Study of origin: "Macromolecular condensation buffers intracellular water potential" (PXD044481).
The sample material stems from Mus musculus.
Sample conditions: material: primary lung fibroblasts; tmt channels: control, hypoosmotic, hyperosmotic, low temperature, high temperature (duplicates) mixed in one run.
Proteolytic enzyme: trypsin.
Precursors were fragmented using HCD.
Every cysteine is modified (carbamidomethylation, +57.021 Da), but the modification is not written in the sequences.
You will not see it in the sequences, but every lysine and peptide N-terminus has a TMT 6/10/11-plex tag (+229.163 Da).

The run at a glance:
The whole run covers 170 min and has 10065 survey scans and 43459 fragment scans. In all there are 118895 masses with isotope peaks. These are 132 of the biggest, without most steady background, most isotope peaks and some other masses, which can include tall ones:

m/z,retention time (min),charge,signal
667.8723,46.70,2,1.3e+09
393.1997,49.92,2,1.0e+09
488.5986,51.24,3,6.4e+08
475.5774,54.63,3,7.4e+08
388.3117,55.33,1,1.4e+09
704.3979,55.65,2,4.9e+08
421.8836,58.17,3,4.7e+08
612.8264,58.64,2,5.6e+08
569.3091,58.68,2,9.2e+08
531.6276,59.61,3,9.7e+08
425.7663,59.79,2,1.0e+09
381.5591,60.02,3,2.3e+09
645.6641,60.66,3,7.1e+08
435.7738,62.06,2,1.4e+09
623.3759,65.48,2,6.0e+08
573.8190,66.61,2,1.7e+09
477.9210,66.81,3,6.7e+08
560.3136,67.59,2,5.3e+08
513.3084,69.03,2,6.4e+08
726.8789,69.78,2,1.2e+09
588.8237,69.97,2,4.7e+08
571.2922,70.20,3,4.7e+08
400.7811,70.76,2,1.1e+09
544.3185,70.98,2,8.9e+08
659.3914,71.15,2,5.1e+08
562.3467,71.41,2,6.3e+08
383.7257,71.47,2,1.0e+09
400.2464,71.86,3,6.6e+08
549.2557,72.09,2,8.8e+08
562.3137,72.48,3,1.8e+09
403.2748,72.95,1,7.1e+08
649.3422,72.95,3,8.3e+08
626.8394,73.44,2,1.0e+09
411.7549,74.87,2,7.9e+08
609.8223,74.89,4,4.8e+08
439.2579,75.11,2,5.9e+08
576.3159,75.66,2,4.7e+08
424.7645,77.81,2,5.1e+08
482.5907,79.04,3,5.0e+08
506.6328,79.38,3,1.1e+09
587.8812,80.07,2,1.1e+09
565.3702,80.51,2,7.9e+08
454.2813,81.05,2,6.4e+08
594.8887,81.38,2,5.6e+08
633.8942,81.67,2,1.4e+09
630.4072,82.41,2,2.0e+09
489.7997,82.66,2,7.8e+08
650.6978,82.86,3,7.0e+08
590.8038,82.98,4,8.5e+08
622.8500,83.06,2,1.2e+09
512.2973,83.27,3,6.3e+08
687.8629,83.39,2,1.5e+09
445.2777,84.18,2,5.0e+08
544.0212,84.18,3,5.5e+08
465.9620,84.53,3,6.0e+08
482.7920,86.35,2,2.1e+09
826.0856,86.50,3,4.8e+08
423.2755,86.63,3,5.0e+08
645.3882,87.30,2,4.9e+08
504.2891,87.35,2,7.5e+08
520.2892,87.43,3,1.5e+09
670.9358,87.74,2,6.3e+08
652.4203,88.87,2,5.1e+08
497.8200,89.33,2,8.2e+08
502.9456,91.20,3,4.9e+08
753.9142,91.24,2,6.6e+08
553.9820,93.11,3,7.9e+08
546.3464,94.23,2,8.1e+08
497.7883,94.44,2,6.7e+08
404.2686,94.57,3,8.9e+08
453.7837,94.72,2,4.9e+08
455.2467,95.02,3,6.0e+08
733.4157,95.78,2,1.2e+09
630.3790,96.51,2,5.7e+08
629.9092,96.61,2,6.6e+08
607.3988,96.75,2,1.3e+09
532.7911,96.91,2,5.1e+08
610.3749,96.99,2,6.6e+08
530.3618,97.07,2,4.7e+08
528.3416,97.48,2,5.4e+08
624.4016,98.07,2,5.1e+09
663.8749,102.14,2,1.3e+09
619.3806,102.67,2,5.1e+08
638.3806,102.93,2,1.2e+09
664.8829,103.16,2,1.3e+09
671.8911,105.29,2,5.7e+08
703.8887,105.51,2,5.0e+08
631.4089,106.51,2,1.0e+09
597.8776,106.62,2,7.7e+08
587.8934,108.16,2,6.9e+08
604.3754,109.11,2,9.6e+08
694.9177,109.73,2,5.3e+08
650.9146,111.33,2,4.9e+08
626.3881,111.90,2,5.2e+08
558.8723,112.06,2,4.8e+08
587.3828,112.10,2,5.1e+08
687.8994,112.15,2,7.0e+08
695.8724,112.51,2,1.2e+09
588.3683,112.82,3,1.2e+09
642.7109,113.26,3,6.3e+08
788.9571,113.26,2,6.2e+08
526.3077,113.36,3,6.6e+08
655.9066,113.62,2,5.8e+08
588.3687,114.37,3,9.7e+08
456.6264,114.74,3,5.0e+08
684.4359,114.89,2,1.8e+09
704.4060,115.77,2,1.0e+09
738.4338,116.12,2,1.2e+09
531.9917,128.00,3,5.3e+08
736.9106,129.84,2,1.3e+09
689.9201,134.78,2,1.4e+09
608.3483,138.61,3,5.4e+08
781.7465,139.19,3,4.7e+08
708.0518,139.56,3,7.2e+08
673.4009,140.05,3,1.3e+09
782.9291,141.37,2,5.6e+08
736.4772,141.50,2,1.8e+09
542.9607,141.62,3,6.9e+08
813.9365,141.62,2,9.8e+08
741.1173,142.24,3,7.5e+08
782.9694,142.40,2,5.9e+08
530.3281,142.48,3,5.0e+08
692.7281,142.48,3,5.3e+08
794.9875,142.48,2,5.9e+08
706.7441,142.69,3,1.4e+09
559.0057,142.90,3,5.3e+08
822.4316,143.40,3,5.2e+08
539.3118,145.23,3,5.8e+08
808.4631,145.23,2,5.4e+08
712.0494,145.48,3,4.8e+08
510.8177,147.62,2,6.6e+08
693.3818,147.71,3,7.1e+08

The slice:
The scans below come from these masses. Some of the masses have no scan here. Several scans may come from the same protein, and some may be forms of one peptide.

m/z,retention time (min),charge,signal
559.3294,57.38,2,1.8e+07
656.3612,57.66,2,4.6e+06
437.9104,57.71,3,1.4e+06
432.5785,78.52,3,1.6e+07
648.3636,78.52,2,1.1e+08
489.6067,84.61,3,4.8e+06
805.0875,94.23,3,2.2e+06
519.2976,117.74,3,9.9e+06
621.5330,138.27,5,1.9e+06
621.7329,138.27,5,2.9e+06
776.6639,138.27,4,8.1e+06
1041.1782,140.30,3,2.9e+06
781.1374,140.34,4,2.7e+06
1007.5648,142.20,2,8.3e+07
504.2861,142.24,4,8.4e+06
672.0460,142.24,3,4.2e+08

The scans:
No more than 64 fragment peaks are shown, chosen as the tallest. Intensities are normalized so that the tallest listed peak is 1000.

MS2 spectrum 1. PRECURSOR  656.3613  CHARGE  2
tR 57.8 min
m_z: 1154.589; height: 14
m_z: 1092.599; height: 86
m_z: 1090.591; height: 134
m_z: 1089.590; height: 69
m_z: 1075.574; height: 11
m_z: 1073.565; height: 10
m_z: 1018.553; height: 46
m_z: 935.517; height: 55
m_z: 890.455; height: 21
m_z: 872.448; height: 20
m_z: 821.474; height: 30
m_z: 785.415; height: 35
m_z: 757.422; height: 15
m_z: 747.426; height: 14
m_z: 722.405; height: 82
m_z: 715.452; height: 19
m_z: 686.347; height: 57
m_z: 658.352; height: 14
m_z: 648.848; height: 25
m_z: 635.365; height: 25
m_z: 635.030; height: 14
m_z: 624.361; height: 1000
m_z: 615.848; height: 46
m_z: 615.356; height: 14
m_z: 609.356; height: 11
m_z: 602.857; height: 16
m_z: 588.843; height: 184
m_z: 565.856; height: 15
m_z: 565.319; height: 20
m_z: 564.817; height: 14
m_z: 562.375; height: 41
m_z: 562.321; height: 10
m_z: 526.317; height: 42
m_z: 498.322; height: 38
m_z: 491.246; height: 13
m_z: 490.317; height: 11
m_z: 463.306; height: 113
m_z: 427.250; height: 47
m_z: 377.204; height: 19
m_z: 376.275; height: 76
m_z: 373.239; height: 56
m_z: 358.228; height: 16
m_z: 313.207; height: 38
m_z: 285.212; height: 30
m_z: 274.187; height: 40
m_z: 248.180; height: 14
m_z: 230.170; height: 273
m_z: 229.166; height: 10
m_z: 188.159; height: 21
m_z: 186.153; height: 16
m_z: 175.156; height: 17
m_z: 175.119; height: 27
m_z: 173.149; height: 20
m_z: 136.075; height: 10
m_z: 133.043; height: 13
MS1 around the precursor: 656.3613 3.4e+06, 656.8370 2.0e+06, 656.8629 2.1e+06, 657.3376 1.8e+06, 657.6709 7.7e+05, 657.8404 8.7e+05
Peaks accounted for: 376.28 -> y1; 463.31 -> y2; 562.38 -> y3; 722.41 -> y4; 821.47 -> y5; 935.52 -> y6; 377.20 -> b1; 491.25 -> b2; 427.25 -> b2-CH4SO; 526.32 -> b3-CH4SO; 686.35 -> b4-CH4SO; 785.42 -> b5-CH4SO; 872.45 -> b6-CH4SO; 562.32 -> a3; 624.36 -> prec-CH4SO^2; 133.04 -> immonium C(cam); 230.17 -> tag ion
Assignment: M(+15.99)NVCVSK
P(correct): 0.90

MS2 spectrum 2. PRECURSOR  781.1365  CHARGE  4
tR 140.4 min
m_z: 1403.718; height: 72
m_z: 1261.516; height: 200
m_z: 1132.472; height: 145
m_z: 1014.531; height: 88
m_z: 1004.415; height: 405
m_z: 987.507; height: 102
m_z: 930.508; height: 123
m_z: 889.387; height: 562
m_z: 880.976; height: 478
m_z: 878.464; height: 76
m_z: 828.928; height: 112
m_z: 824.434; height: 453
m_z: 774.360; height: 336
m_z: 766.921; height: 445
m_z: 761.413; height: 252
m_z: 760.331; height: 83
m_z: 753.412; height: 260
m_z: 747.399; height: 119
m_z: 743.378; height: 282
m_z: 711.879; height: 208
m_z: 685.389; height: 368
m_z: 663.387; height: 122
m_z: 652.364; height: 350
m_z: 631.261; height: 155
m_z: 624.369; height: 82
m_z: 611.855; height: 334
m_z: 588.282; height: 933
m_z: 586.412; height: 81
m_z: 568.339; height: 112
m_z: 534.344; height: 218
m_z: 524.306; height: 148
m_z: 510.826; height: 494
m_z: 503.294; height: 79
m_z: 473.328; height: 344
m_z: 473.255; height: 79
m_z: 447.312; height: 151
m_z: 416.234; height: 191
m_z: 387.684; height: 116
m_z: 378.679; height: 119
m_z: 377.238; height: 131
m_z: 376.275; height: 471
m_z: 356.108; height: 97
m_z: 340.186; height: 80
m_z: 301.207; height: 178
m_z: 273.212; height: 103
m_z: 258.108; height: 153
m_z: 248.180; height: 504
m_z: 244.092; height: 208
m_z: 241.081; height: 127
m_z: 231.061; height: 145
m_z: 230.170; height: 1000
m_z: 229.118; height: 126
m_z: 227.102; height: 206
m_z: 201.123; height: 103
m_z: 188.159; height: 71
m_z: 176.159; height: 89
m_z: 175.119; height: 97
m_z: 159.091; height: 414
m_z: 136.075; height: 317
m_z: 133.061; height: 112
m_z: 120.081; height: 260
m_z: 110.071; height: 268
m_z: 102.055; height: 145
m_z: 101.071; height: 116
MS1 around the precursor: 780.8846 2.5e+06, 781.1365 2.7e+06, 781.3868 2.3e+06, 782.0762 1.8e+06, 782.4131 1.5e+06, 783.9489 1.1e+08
Peaks accounted for: 376.28 -> y1; 447.31 -> y2; 534.34 -> y3; 663.39 -> y4; 510.83 -> y5^2; 568.34 -> y6^2; 611.86 -> y7^2; 685.39 -> y8^2; 766.92 -> y9^2; 824.43 -> y10^2; 880.98 -> y11^2; 930.51 -> y12^2; 301.21 -> b1; 416.23 -> b2; 473.26 -> b3; 588.28 -> b4; 774.36 -> b5; 889.39 -> b6; 1004.42 -> b7; 1132.47 -> b8; 1261.52 -> b9; 273.21 -> a1; 201.12 -> int. EV-CO; 229.12 -> int. EV; 231.06 -> int. DD; 244.09 -> int. DQ; 258.11 -> int. QE; 101.07 -> immonium Q; 102.06 -> immonium E; 120.08 -> immonium F; 136.08 -> immonium Y; 159.09 -> immonium W; 230.17 -> tag ion
Assignment: ADGDWDDQEVLDYFSDKESAK with an M+1 precursor
P(correct): 0.99

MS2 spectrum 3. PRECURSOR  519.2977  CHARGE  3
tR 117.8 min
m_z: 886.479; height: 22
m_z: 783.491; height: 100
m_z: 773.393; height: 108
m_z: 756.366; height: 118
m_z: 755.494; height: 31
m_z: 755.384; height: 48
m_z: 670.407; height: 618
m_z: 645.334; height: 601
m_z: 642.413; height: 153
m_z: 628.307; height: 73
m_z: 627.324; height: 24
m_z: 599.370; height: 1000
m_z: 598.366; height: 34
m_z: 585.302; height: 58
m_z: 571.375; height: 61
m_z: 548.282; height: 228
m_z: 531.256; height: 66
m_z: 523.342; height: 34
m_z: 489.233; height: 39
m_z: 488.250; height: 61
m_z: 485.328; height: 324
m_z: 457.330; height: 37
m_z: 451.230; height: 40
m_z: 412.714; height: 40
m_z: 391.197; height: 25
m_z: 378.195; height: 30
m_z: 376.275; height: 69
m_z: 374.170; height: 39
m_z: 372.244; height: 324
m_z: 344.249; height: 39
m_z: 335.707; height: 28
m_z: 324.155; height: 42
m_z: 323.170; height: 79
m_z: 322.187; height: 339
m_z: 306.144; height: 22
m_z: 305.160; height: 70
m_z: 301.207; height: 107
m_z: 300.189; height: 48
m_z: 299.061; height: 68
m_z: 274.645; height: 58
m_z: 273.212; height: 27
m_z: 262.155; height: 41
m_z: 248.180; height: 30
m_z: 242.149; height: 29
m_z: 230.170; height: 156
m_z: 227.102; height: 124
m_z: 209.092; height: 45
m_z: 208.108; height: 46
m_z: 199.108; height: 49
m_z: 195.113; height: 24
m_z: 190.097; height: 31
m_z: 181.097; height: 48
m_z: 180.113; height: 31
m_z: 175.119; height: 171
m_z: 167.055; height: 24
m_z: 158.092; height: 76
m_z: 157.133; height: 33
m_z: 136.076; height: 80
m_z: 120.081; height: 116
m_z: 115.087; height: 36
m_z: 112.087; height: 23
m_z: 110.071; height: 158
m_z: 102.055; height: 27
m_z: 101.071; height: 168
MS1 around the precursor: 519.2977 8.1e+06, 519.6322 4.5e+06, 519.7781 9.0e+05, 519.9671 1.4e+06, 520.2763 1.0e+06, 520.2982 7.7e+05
Peaks accounted for: 175.12 -> y1; 322.19 -> y2; 451.23 -> y3; 548.28 -> y4; 274.65 -> y4^2; 645.33 -> y5; 323.17 -> y5^2; 773.39 -> y6; 886.48 -> y7; 301.21 -> b1; 372.24 -> b2; 485.33 -> b3; 599.37 -> b4; 670.41 -> b5; 783.49 -> b6; 158.09 -> y1-NH3; 305.16 -> y2-NH3; 531.26 -> y4-NH3; 627.32 -> y5-H2O; 628.31 -> y5-NH3; 755.38 -> y6-H2O; 756.37 -> y6-NH3; 378.20 -> y6-H2O^2; 273.21 -> a1; 344.25 -> a2; 457.33 -> a3; 571.38 -> a4; 642.41 -> a5; 755.49 -> a6; 195.11 -> int. PP; 199.11 -> int. PE-CO; 209.09 -> int. PE-H2O; 227.10 -> int. PE; 242.15 -> int. LQ; 306.14 -> int. PPE-H2O; 324.16 -> int. PPE; 374.17 -> int. PEF; 101.07 -> immonium Q; 102.06 -> immonium E; 112.09 -> immonium R-NH3; 120.08 -> immonium F; 230.17 -> tag ion
Assignment: AALNALQPPEFR
P(correct): 0.99

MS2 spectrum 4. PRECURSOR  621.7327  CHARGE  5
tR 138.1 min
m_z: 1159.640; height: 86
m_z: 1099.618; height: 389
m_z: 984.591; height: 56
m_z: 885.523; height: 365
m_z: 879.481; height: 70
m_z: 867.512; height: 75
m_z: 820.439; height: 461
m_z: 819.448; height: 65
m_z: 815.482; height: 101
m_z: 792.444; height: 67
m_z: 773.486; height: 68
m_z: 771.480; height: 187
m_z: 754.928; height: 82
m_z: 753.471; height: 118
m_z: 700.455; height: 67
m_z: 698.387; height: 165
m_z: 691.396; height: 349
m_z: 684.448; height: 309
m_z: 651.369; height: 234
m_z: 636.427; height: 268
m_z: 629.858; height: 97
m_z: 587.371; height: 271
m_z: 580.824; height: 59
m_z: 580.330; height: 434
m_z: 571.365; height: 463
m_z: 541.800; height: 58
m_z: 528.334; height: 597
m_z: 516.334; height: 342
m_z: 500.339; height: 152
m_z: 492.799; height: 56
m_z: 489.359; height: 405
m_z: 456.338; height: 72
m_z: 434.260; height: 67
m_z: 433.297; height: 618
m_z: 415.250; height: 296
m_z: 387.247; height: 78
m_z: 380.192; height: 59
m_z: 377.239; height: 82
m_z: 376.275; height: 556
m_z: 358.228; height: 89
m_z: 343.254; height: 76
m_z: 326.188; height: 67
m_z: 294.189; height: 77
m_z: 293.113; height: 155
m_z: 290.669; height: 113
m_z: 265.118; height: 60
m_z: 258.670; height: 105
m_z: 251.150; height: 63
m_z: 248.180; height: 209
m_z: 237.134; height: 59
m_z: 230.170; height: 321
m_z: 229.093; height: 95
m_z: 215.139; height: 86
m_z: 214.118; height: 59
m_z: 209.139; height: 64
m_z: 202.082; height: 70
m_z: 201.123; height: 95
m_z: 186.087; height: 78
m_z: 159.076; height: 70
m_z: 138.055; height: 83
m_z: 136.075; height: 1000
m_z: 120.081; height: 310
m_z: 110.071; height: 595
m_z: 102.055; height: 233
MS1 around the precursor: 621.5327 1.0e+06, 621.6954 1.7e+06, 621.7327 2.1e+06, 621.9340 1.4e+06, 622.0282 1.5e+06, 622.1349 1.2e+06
Peaks accounted for: 376.28 -> y1; 489.36 -> y2; 636.43 -> y3; 773.49 -> y4; 387.25 -> y4^2; 1159.64 -> y8; 629.86 -> y9^2; 698.39 -> y10^2; 754.93 -> y11^2; 819.45 -> y12^2; 358.23 -> b1; 415.25 -> b2; 528.33 -> b3; 691.40 -> b4; 820.44 -> b5; 500.34 -> a3; 792.44 -> a5; 159.08 -> int. SA; 186.09 -> int. AN; 201.12 -> int. LS; 209.14 -> int. HV-CO; 229.09 -> int. NN; 237.13 -> int. HV; 251.15 -> int. LH; 265.12 -> int. YE-CO; 293.11 -> int. YE; 380.19 -> int. ELH; 102.06 -> immonium E; 110.07 -> immonium H; 120.08 -> immonium F; 136.08 -> immonium Y; 230.17 -> tag ion
Assignment: QGLYELSANNFELHVSQGNHFIK with an M+1 precursor
P(correct): 0.95

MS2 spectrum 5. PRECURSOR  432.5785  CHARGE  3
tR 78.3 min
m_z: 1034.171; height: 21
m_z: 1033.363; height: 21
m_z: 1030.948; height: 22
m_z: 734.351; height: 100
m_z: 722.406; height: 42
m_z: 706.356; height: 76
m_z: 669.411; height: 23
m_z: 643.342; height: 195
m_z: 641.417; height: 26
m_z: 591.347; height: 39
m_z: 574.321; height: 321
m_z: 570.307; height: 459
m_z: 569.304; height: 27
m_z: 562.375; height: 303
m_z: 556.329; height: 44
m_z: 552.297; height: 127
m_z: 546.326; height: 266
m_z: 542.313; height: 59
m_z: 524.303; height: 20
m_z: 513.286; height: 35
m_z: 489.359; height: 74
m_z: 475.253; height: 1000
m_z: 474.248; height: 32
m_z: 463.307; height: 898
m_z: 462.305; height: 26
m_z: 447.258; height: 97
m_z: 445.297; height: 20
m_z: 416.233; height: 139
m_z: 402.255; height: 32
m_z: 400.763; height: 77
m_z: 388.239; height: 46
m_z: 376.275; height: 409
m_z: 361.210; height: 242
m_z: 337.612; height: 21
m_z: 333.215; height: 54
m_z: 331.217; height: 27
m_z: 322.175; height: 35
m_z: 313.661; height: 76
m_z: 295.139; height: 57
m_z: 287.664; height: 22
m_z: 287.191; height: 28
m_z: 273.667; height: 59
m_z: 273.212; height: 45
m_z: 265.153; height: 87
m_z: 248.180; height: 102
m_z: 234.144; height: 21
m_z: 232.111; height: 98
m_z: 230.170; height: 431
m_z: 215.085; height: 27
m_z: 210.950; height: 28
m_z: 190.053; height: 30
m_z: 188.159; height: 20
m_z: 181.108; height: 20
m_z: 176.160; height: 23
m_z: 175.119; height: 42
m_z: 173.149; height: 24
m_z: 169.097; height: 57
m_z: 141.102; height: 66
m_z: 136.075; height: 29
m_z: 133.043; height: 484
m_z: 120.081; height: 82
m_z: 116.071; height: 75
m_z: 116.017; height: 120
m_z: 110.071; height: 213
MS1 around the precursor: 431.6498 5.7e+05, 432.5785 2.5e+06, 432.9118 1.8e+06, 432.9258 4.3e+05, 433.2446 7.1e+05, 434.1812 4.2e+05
Compared with scan 1, the neutral mass is about 15.99 Da lighter. The peaks in common include scan 1's y1, y2, y3 and y4. Moved by the same mass: scan 1's b1 to 361.21, b2 to 475.25.
Peaks accounted for: 376.28 -> y1; 463.31 -> y2; 562.38 -> y3; 722.41 -> y4; 361.21 -> b1; 475.25 -> b2; 574.32 -> b3; 734.35 -> b4; 445.30 -> y2-H2O; 333.22 -> a1; 447.26 -> a2; 546.33 -> a3; 706.36 -> a4; 133.04 -> immonium C(cam); 230.17 -> tag ion
Assignment: MNVCVSK
P(correct): 0.99

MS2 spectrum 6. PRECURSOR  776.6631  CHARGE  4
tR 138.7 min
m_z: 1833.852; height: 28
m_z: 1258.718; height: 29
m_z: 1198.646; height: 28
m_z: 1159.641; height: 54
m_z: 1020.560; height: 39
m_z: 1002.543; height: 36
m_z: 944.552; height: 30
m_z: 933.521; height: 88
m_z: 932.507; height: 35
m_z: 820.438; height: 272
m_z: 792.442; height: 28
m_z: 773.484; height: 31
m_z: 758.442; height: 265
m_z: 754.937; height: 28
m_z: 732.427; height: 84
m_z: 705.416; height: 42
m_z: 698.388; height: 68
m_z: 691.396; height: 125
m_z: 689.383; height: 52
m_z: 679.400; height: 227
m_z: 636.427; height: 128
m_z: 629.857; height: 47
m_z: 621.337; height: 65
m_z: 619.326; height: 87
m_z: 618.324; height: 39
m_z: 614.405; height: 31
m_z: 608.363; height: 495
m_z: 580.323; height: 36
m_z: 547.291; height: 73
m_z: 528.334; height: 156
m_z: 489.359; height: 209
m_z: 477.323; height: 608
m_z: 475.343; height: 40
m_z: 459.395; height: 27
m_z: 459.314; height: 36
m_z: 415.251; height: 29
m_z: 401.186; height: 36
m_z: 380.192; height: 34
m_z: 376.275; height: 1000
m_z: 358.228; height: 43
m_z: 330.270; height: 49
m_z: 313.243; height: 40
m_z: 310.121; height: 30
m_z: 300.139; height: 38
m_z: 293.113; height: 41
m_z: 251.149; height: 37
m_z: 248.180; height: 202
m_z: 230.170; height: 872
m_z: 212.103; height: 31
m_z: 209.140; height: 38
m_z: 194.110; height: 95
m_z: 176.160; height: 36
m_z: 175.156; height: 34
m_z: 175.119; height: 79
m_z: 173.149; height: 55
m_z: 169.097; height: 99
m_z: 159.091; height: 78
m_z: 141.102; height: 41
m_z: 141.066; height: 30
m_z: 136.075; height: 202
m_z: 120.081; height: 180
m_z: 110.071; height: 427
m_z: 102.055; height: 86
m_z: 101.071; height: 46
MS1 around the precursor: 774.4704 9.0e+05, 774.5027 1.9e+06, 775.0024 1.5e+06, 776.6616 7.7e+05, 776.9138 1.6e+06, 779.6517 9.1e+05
Peaks accounted for: 376.28 -> y1; 489.36 -> y2; 636.43 -> y3; 773.48 -> y4; 944.55 -> y6; 1159.64 -> y8; 580.32 -> y8^2; 1258.72 -> y9; 629.86 -> y9^2; 698.39 -> y10^2; 754.94 -> y11^2; 358.23 -> b1; 415.25 -> b2; 528.33 -> b3; 691.40 -> b4; 820.44 -> b5; 933.52 -> b6; 1020.56 -> b7; 689.38 -> y10-H2O^2; 1002.54 -> b7-H2O; 792.44 -> a5; 251.15 -> int. LH; 293.11 -> int. YE; 380.19 -> int. ELH; 101.07 -> immonium Q; 102.06 -> immonium E; 110.07 -> immonium H; 120.08 -> immonium F; 136.08 -> immonium Y; 230.17 -> tag ion
Assignment: QGLYELSANNFELHVSQGNHFIK
P(correct): 0.99

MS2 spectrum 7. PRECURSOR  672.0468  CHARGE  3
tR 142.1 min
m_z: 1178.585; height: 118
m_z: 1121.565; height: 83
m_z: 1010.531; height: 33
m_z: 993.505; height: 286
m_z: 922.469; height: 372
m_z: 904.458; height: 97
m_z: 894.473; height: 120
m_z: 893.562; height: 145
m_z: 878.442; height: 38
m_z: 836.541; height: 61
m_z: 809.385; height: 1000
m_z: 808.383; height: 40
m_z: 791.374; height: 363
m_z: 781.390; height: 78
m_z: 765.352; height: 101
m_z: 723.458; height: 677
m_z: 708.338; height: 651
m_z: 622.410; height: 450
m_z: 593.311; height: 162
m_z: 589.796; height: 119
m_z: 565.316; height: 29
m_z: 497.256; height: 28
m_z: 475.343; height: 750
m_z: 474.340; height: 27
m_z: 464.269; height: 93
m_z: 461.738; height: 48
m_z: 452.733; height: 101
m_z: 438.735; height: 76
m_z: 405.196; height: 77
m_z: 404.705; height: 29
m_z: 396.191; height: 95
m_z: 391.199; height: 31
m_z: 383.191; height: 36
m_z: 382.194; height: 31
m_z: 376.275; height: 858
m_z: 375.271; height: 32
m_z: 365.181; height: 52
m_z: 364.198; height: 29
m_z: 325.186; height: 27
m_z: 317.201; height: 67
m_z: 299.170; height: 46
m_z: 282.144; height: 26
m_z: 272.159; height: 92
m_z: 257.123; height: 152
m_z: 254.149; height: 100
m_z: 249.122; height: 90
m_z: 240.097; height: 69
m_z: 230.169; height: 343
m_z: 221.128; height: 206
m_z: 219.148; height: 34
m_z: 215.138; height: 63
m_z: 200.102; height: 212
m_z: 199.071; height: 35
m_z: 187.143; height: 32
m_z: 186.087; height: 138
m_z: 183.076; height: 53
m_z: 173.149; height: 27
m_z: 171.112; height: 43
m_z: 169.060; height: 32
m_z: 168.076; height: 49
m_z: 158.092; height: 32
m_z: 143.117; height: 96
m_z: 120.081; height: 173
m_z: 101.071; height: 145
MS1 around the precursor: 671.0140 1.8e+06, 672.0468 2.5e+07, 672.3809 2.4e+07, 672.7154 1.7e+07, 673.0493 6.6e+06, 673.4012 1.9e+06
Peaks accounted for: 376.28 -> y1; 475.34 -> y2; 622.41 -> y3; 723.46 -> y4; 836.54 -> y5; 893.56 -> y6; 317.20 -> b1; 464.27 -> b2; 593.31 -> b3; 708.34 -> b4; 809.39 -> b5; 922.47 -> b6; 993.51 -> b7; 1121.57 -> b8; 1178.59 -> b9; 791.37 -> b5-H2O; 904.46 -> b6-H2O; 565.32 -> a3; 781.39 -> a5; 894.47 -> a6; 143.12 -> int. GI-CO; 158.09 -> int. QG-CO; 171.11 -> int. GI; 186.09 -> int. QG; 187.14 -> int. TI-CO; 200.10 -> int. AQ; 215.14 -> int. TI; 221.13 -> int. TF-CO; 249.12 -> int. TF; 254.15 -> int. GIT-H2O; 257.12 -> int. AQG; 272.16 -> int. GIT; 299.17 -> int. QGI; 101.07 -> immonium Q; 120.08 -> immonium F; 230.17 -> tag ion
Assignment: SFEDTIAQGITFVK
P(correct): 0.99

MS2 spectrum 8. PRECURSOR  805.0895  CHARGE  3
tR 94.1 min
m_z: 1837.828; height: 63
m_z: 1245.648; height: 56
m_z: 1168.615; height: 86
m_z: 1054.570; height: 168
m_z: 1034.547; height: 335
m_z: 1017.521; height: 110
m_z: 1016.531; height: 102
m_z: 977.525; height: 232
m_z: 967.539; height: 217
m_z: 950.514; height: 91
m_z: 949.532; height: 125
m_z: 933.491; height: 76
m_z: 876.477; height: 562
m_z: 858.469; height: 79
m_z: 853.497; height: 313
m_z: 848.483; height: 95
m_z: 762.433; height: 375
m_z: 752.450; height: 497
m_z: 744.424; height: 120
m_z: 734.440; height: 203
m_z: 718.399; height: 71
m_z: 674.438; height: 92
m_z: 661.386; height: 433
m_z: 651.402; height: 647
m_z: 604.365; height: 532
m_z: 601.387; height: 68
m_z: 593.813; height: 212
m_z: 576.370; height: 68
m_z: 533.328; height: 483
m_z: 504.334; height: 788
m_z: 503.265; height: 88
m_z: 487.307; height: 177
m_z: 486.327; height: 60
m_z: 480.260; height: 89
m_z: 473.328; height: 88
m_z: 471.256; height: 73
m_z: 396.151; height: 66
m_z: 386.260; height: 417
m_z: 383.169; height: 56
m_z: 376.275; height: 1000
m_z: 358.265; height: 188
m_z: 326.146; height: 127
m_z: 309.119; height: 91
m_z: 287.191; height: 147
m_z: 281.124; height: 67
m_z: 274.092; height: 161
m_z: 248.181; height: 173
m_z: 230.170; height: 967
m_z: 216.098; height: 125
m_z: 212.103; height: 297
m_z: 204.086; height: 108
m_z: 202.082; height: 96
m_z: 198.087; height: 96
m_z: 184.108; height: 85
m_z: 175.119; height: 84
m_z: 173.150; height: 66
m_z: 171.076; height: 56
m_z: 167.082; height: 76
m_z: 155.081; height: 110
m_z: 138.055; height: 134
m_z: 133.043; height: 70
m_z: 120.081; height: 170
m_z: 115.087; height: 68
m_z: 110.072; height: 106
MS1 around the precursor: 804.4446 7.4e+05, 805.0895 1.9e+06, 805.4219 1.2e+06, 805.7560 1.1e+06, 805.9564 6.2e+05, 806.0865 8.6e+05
Peaks accounted for: 376.28 -> y1; 504.33 -> y2; 651.40 -> y3; 752.45 -> y4; 853.50 -> y5; 967.54 -> y6; 1054.57 -> y7; 1168.62 -> y8; 287.19 -> b1; 386.26 -> b2; 533.33 -> b3; 604.37 -> b4; 661.39 -> b5; 762.43 -> b6; 876.48 -> b7; 977.53 -> b8; 1034.55 -> b9; 1245.65 -> b11; 486.33 -> y2-H2O; 487.31 -> y2-NH3; 734.44 -> y4-H2O; 949.53 -> y6-H2O; 950.51 -> y6-NH3; 744.42 -> b6-H2O; 858.47 -> b7-H2O; 1016.53 -> b9-H2O; 1017.52 -> b9-NH3; 358.27 -> a2; 576.37 -> a4; 848.48 -> a7; 155.08 -> int. GP; 184.11 -> int. PN-CO; 198.09 -> int. TN-H2O; 202.08 -> int. NS; 212.10 -> int. PN; 216.10 -> int. TN; 326.15 -> int. PNN; 383.17 -> int. GPNN; 120.08 -> immonium F; 230.17 -> tag ion
Assignment: GVFAGTNTGPNNSNTTFQK
P(correct): 0.99

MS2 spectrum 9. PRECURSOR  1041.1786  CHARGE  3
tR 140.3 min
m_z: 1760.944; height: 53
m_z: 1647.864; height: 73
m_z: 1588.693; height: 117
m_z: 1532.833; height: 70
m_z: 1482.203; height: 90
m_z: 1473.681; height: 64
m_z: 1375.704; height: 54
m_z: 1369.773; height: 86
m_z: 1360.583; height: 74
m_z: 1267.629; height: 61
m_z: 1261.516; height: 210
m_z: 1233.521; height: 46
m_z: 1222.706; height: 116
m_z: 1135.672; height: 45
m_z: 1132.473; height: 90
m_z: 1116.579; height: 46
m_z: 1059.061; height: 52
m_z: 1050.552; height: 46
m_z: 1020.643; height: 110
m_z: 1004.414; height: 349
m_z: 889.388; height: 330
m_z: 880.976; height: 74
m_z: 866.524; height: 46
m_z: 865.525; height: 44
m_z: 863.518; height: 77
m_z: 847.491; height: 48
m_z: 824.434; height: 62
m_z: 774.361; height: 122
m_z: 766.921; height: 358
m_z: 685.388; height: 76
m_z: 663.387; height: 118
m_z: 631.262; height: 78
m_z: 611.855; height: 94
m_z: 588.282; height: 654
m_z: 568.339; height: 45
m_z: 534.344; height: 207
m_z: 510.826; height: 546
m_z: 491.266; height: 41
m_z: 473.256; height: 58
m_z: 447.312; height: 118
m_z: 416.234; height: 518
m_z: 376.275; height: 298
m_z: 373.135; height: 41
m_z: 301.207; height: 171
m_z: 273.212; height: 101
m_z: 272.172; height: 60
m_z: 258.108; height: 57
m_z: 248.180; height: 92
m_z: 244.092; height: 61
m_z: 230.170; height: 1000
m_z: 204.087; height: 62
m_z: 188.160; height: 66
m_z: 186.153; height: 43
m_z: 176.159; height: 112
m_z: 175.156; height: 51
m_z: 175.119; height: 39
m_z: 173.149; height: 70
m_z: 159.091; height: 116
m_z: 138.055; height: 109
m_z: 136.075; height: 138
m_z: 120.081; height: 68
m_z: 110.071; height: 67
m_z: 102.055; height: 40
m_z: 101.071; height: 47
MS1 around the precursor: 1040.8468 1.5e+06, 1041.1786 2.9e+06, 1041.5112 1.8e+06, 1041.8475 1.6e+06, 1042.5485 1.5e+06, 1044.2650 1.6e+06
Peaks accounted for: 376.28 -> y1; 447.31 -> y2; 534.34 -> y3; 663.39 -> y4; 1020.64 -> y5; 510.83 -> y5^2; 1135.67 -> y6; 568.34 -> y6^2; 1222.71 -> y7; 611.86 -> y7^2; 1369.77 -> y8; 685.39 -> y8^2; 1532.83 -> y9; 766.92 -> y9^2; 1647.86 -> y10; 824.43 -> y10^2; 1760.94 -> y11; 880.98 -> y11^2; 1059.06 -> y14^2; 1116.58 -> y15^2; 301.21 -> b1; 416.23 -> b2; 473.26 -> b3; 588.28 -> b4; 774.36 -> b5; 889.39 -> b6; 1004.41 -> b7; 1132.47 -> b8; 1261.52 -> b9; 1360.58 -> b10; 1588.69 -> b12; 1050.55 -> y14-NH3^2; 273.21 -> a1; 1233.52 -> a9; 244.09 -> int. DQ; 258.11 -> int. QE; 373.14 -> int. DQE; 101.07 -> immonium Q; 102.06 -> immonium E; 120.08 -> immonium F; 136.08 -> immonium Y; 159.09 -> immonium W; 230.17 -> tag ion
Assignment: ADGDWDDQEVLDYFSDKESAK with an M+1 precursor
P(correct): 0.99

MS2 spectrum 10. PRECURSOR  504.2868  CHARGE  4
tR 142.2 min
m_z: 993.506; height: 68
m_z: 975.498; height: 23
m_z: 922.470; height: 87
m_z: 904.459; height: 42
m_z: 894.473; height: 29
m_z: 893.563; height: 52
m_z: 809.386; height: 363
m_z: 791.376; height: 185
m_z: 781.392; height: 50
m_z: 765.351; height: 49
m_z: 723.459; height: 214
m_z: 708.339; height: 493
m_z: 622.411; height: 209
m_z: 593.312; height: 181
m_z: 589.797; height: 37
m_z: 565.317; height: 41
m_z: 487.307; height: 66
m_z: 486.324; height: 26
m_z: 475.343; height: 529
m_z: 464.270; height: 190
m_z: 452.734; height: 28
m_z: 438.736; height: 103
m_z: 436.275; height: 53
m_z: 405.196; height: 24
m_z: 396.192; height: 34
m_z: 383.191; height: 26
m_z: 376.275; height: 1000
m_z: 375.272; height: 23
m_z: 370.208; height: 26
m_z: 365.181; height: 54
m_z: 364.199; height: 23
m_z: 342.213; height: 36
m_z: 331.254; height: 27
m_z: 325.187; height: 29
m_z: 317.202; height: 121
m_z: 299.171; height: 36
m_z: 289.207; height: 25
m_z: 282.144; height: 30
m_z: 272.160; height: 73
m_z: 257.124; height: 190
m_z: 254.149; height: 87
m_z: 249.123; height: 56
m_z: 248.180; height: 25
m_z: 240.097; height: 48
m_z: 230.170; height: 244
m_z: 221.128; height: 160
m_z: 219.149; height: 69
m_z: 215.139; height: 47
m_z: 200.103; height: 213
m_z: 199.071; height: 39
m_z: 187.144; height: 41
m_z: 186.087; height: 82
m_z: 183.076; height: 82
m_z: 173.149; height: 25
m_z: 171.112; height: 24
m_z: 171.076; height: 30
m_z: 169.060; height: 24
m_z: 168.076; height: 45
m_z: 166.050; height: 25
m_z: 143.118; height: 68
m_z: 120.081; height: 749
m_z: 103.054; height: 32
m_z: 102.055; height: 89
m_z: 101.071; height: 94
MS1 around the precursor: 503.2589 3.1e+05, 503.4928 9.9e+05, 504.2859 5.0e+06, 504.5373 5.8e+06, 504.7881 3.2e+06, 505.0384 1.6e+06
The same neutral mass as scan 7, in a different charge state and at about the same time. Recurring here: that scan's b5, b6, b7, y1, y2, y3, y4 and y6.
Peaks accounted for: 376.28 -> y1; 475.34 -> y2; 622.41 -> y3; 723.46 -> y4; 893.56 -> y6; 317.20 -> b1; 464.27 -> b2; 593.31 -> b3; 708.34 -> b4; 809.39 -> b5; 922.47 -> b6; 993.51 -> b7; 791.38 -> b5-H2O; 904.46 -> b6-H2O; 975.50 -> b7-H2O; 289.21 -> a1; 436.28 -> a2; 565.32 -> a3; 781.39 -> a5; 894.47 -> a6; 143.12 -> int. GI-CO; 171.11 -> int. GI; 186.09 -> int. QG; 187.14 -> int. TI-CO; 200.10 -> int. AQ; 215.14 -> int. TI; 221.13 -> int. TF-CO; 249.12 -> int. TF; 254.15 -> int. GIT-H2O; 257.12 -> int. AQG; 272.16 -> int. GIT; 299.17 -> int. QGI; 370.21 -> int. IAQG; 101.07 -> immonium Q; 102.06 -> immonium E; 120.08 -> immonium F; 230.17 -> tag ion
Assignment: SFEDTIAQGITFVK
P(correct): 0.99

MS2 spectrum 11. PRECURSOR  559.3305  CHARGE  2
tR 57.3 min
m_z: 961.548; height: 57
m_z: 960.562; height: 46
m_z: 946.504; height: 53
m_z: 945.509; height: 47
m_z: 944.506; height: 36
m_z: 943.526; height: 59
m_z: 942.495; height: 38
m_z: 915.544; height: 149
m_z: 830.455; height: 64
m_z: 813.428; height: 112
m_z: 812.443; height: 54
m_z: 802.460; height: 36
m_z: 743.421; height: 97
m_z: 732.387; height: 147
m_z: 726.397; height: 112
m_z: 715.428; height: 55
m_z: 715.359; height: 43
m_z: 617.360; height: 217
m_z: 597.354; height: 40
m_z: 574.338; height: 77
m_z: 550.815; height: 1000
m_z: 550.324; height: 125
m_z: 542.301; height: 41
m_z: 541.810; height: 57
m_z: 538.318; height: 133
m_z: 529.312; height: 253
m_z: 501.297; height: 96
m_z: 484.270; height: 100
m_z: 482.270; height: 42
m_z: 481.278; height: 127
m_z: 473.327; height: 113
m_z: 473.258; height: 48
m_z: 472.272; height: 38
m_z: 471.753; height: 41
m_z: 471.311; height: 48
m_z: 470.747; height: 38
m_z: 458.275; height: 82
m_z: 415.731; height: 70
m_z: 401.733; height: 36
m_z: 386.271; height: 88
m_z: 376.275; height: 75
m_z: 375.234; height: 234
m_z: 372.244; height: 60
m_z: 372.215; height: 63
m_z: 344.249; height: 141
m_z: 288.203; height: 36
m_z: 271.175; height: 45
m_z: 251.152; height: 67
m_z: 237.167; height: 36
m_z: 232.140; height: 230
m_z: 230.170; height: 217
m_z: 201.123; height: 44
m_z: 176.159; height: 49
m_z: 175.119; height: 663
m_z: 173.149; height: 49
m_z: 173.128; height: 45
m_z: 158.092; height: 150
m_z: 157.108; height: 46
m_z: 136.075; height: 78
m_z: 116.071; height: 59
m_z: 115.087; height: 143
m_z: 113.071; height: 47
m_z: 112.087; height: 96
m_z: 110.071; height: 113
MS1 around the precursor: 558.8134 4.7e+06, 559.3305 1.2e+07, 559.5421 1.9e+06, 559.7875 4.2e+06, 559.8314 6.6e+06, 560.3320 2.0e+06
Peaks accounted for: 175.12 -> y1; 288.20 -> y2; 375.23 -> y3; 617.36 -> y5; 732.39 -> y6; 386.27 -> b1; 501.30 -> b2; 743.42 -> b4; 372.22 -> b4^2; 830.46 -> b5; 415.73 -> b5^2; 472.27 -> b6^2; 157.11 -> y1-H2O; 158.09 -> y1-NH3; 271.18 -> y2-NH3; 715.36 -> y6-NH3; 484.27 -> b2-NH3; 597.35 -> b3-NH3; 726.40 -> b4-NH3; 812.44 -> b5-H2O; 813.43 -> b5-NH3; 715.43 -> a4; 802.46 -> a5; 550.32 -> prec-H2O^2; 550.82 -> prec-NH3^2; 173.13 -> int. SL-CO; 201.12 -> int. SL; 112.09 -> immonium R-NH3; 230.17 -> tag ion
Assignment: RDLESLR
P(correct): 0.95

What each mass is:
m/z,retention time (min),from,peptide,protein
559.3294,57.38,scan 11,RDLESLR,Txndc5
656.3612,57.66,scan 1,M(+15.99)NVCVSK,Hnrnpl
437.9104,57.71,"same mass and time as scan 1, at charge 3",M(+15.99)NVCVSK,Hnrnpl
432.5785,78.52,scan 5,MNVCVSK,Hnrnpl
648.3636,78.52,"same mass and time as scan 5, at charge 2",MNVCVSK,Hnrnpl
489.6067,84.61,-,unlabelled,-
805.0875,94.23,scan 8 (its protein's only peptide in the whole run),GVFAGTNTGPNNSNTTFQK,Bclaf1 (rests on one peptide)
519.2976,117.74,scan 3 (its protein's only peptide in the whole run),AALNALQPPEFR,Vma21 (rests on one peptide)
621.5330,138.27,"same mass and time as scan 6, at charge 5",QGLYELSANNFELHVSQGNHFIK,Txndc5
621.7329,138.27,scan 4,QGLYELSANNFELHVSQGNHFIK with an M+1 precursor,Txndc5
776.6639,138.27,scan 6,QGLYELSANNFELHVSQGNHFIK,Txndc5
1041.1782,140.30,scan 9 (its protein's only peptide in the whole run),ADGDWDDQEVLDYFSDKESAK with an M+1 precursor,Bclaf1 (rests on one peptide)
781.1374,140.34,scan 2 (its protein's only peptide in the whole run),ADGDWDDQEVLDYFSDKESAK with an M+1 precursor,Bclaf1 (rests on one peptide)
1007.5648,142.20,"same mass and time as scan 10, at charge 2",SFEDTIAQGITFVK,Txndc5
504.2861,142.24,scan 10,SFEDTIAQGITFVK,Txndc5
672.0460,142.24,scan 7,SFEDTIAQGITFVK,Txndc5

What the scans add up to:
- Scans 2, 8 and 9: 2 peptides of Bcl-2-associated transcription factor 1 (Bclaf1, Q8K019). These scans cover residues 369-389 and 809-827 of its 919 residues.
- Scans 4, 6, 7, 10 and 11: 3 peptides of Thioredoxin domain-containing protein 5 (Txndc5, Q91W90). These scans cover residues 175-197, 267-273 and 316-329 of its 417 residues.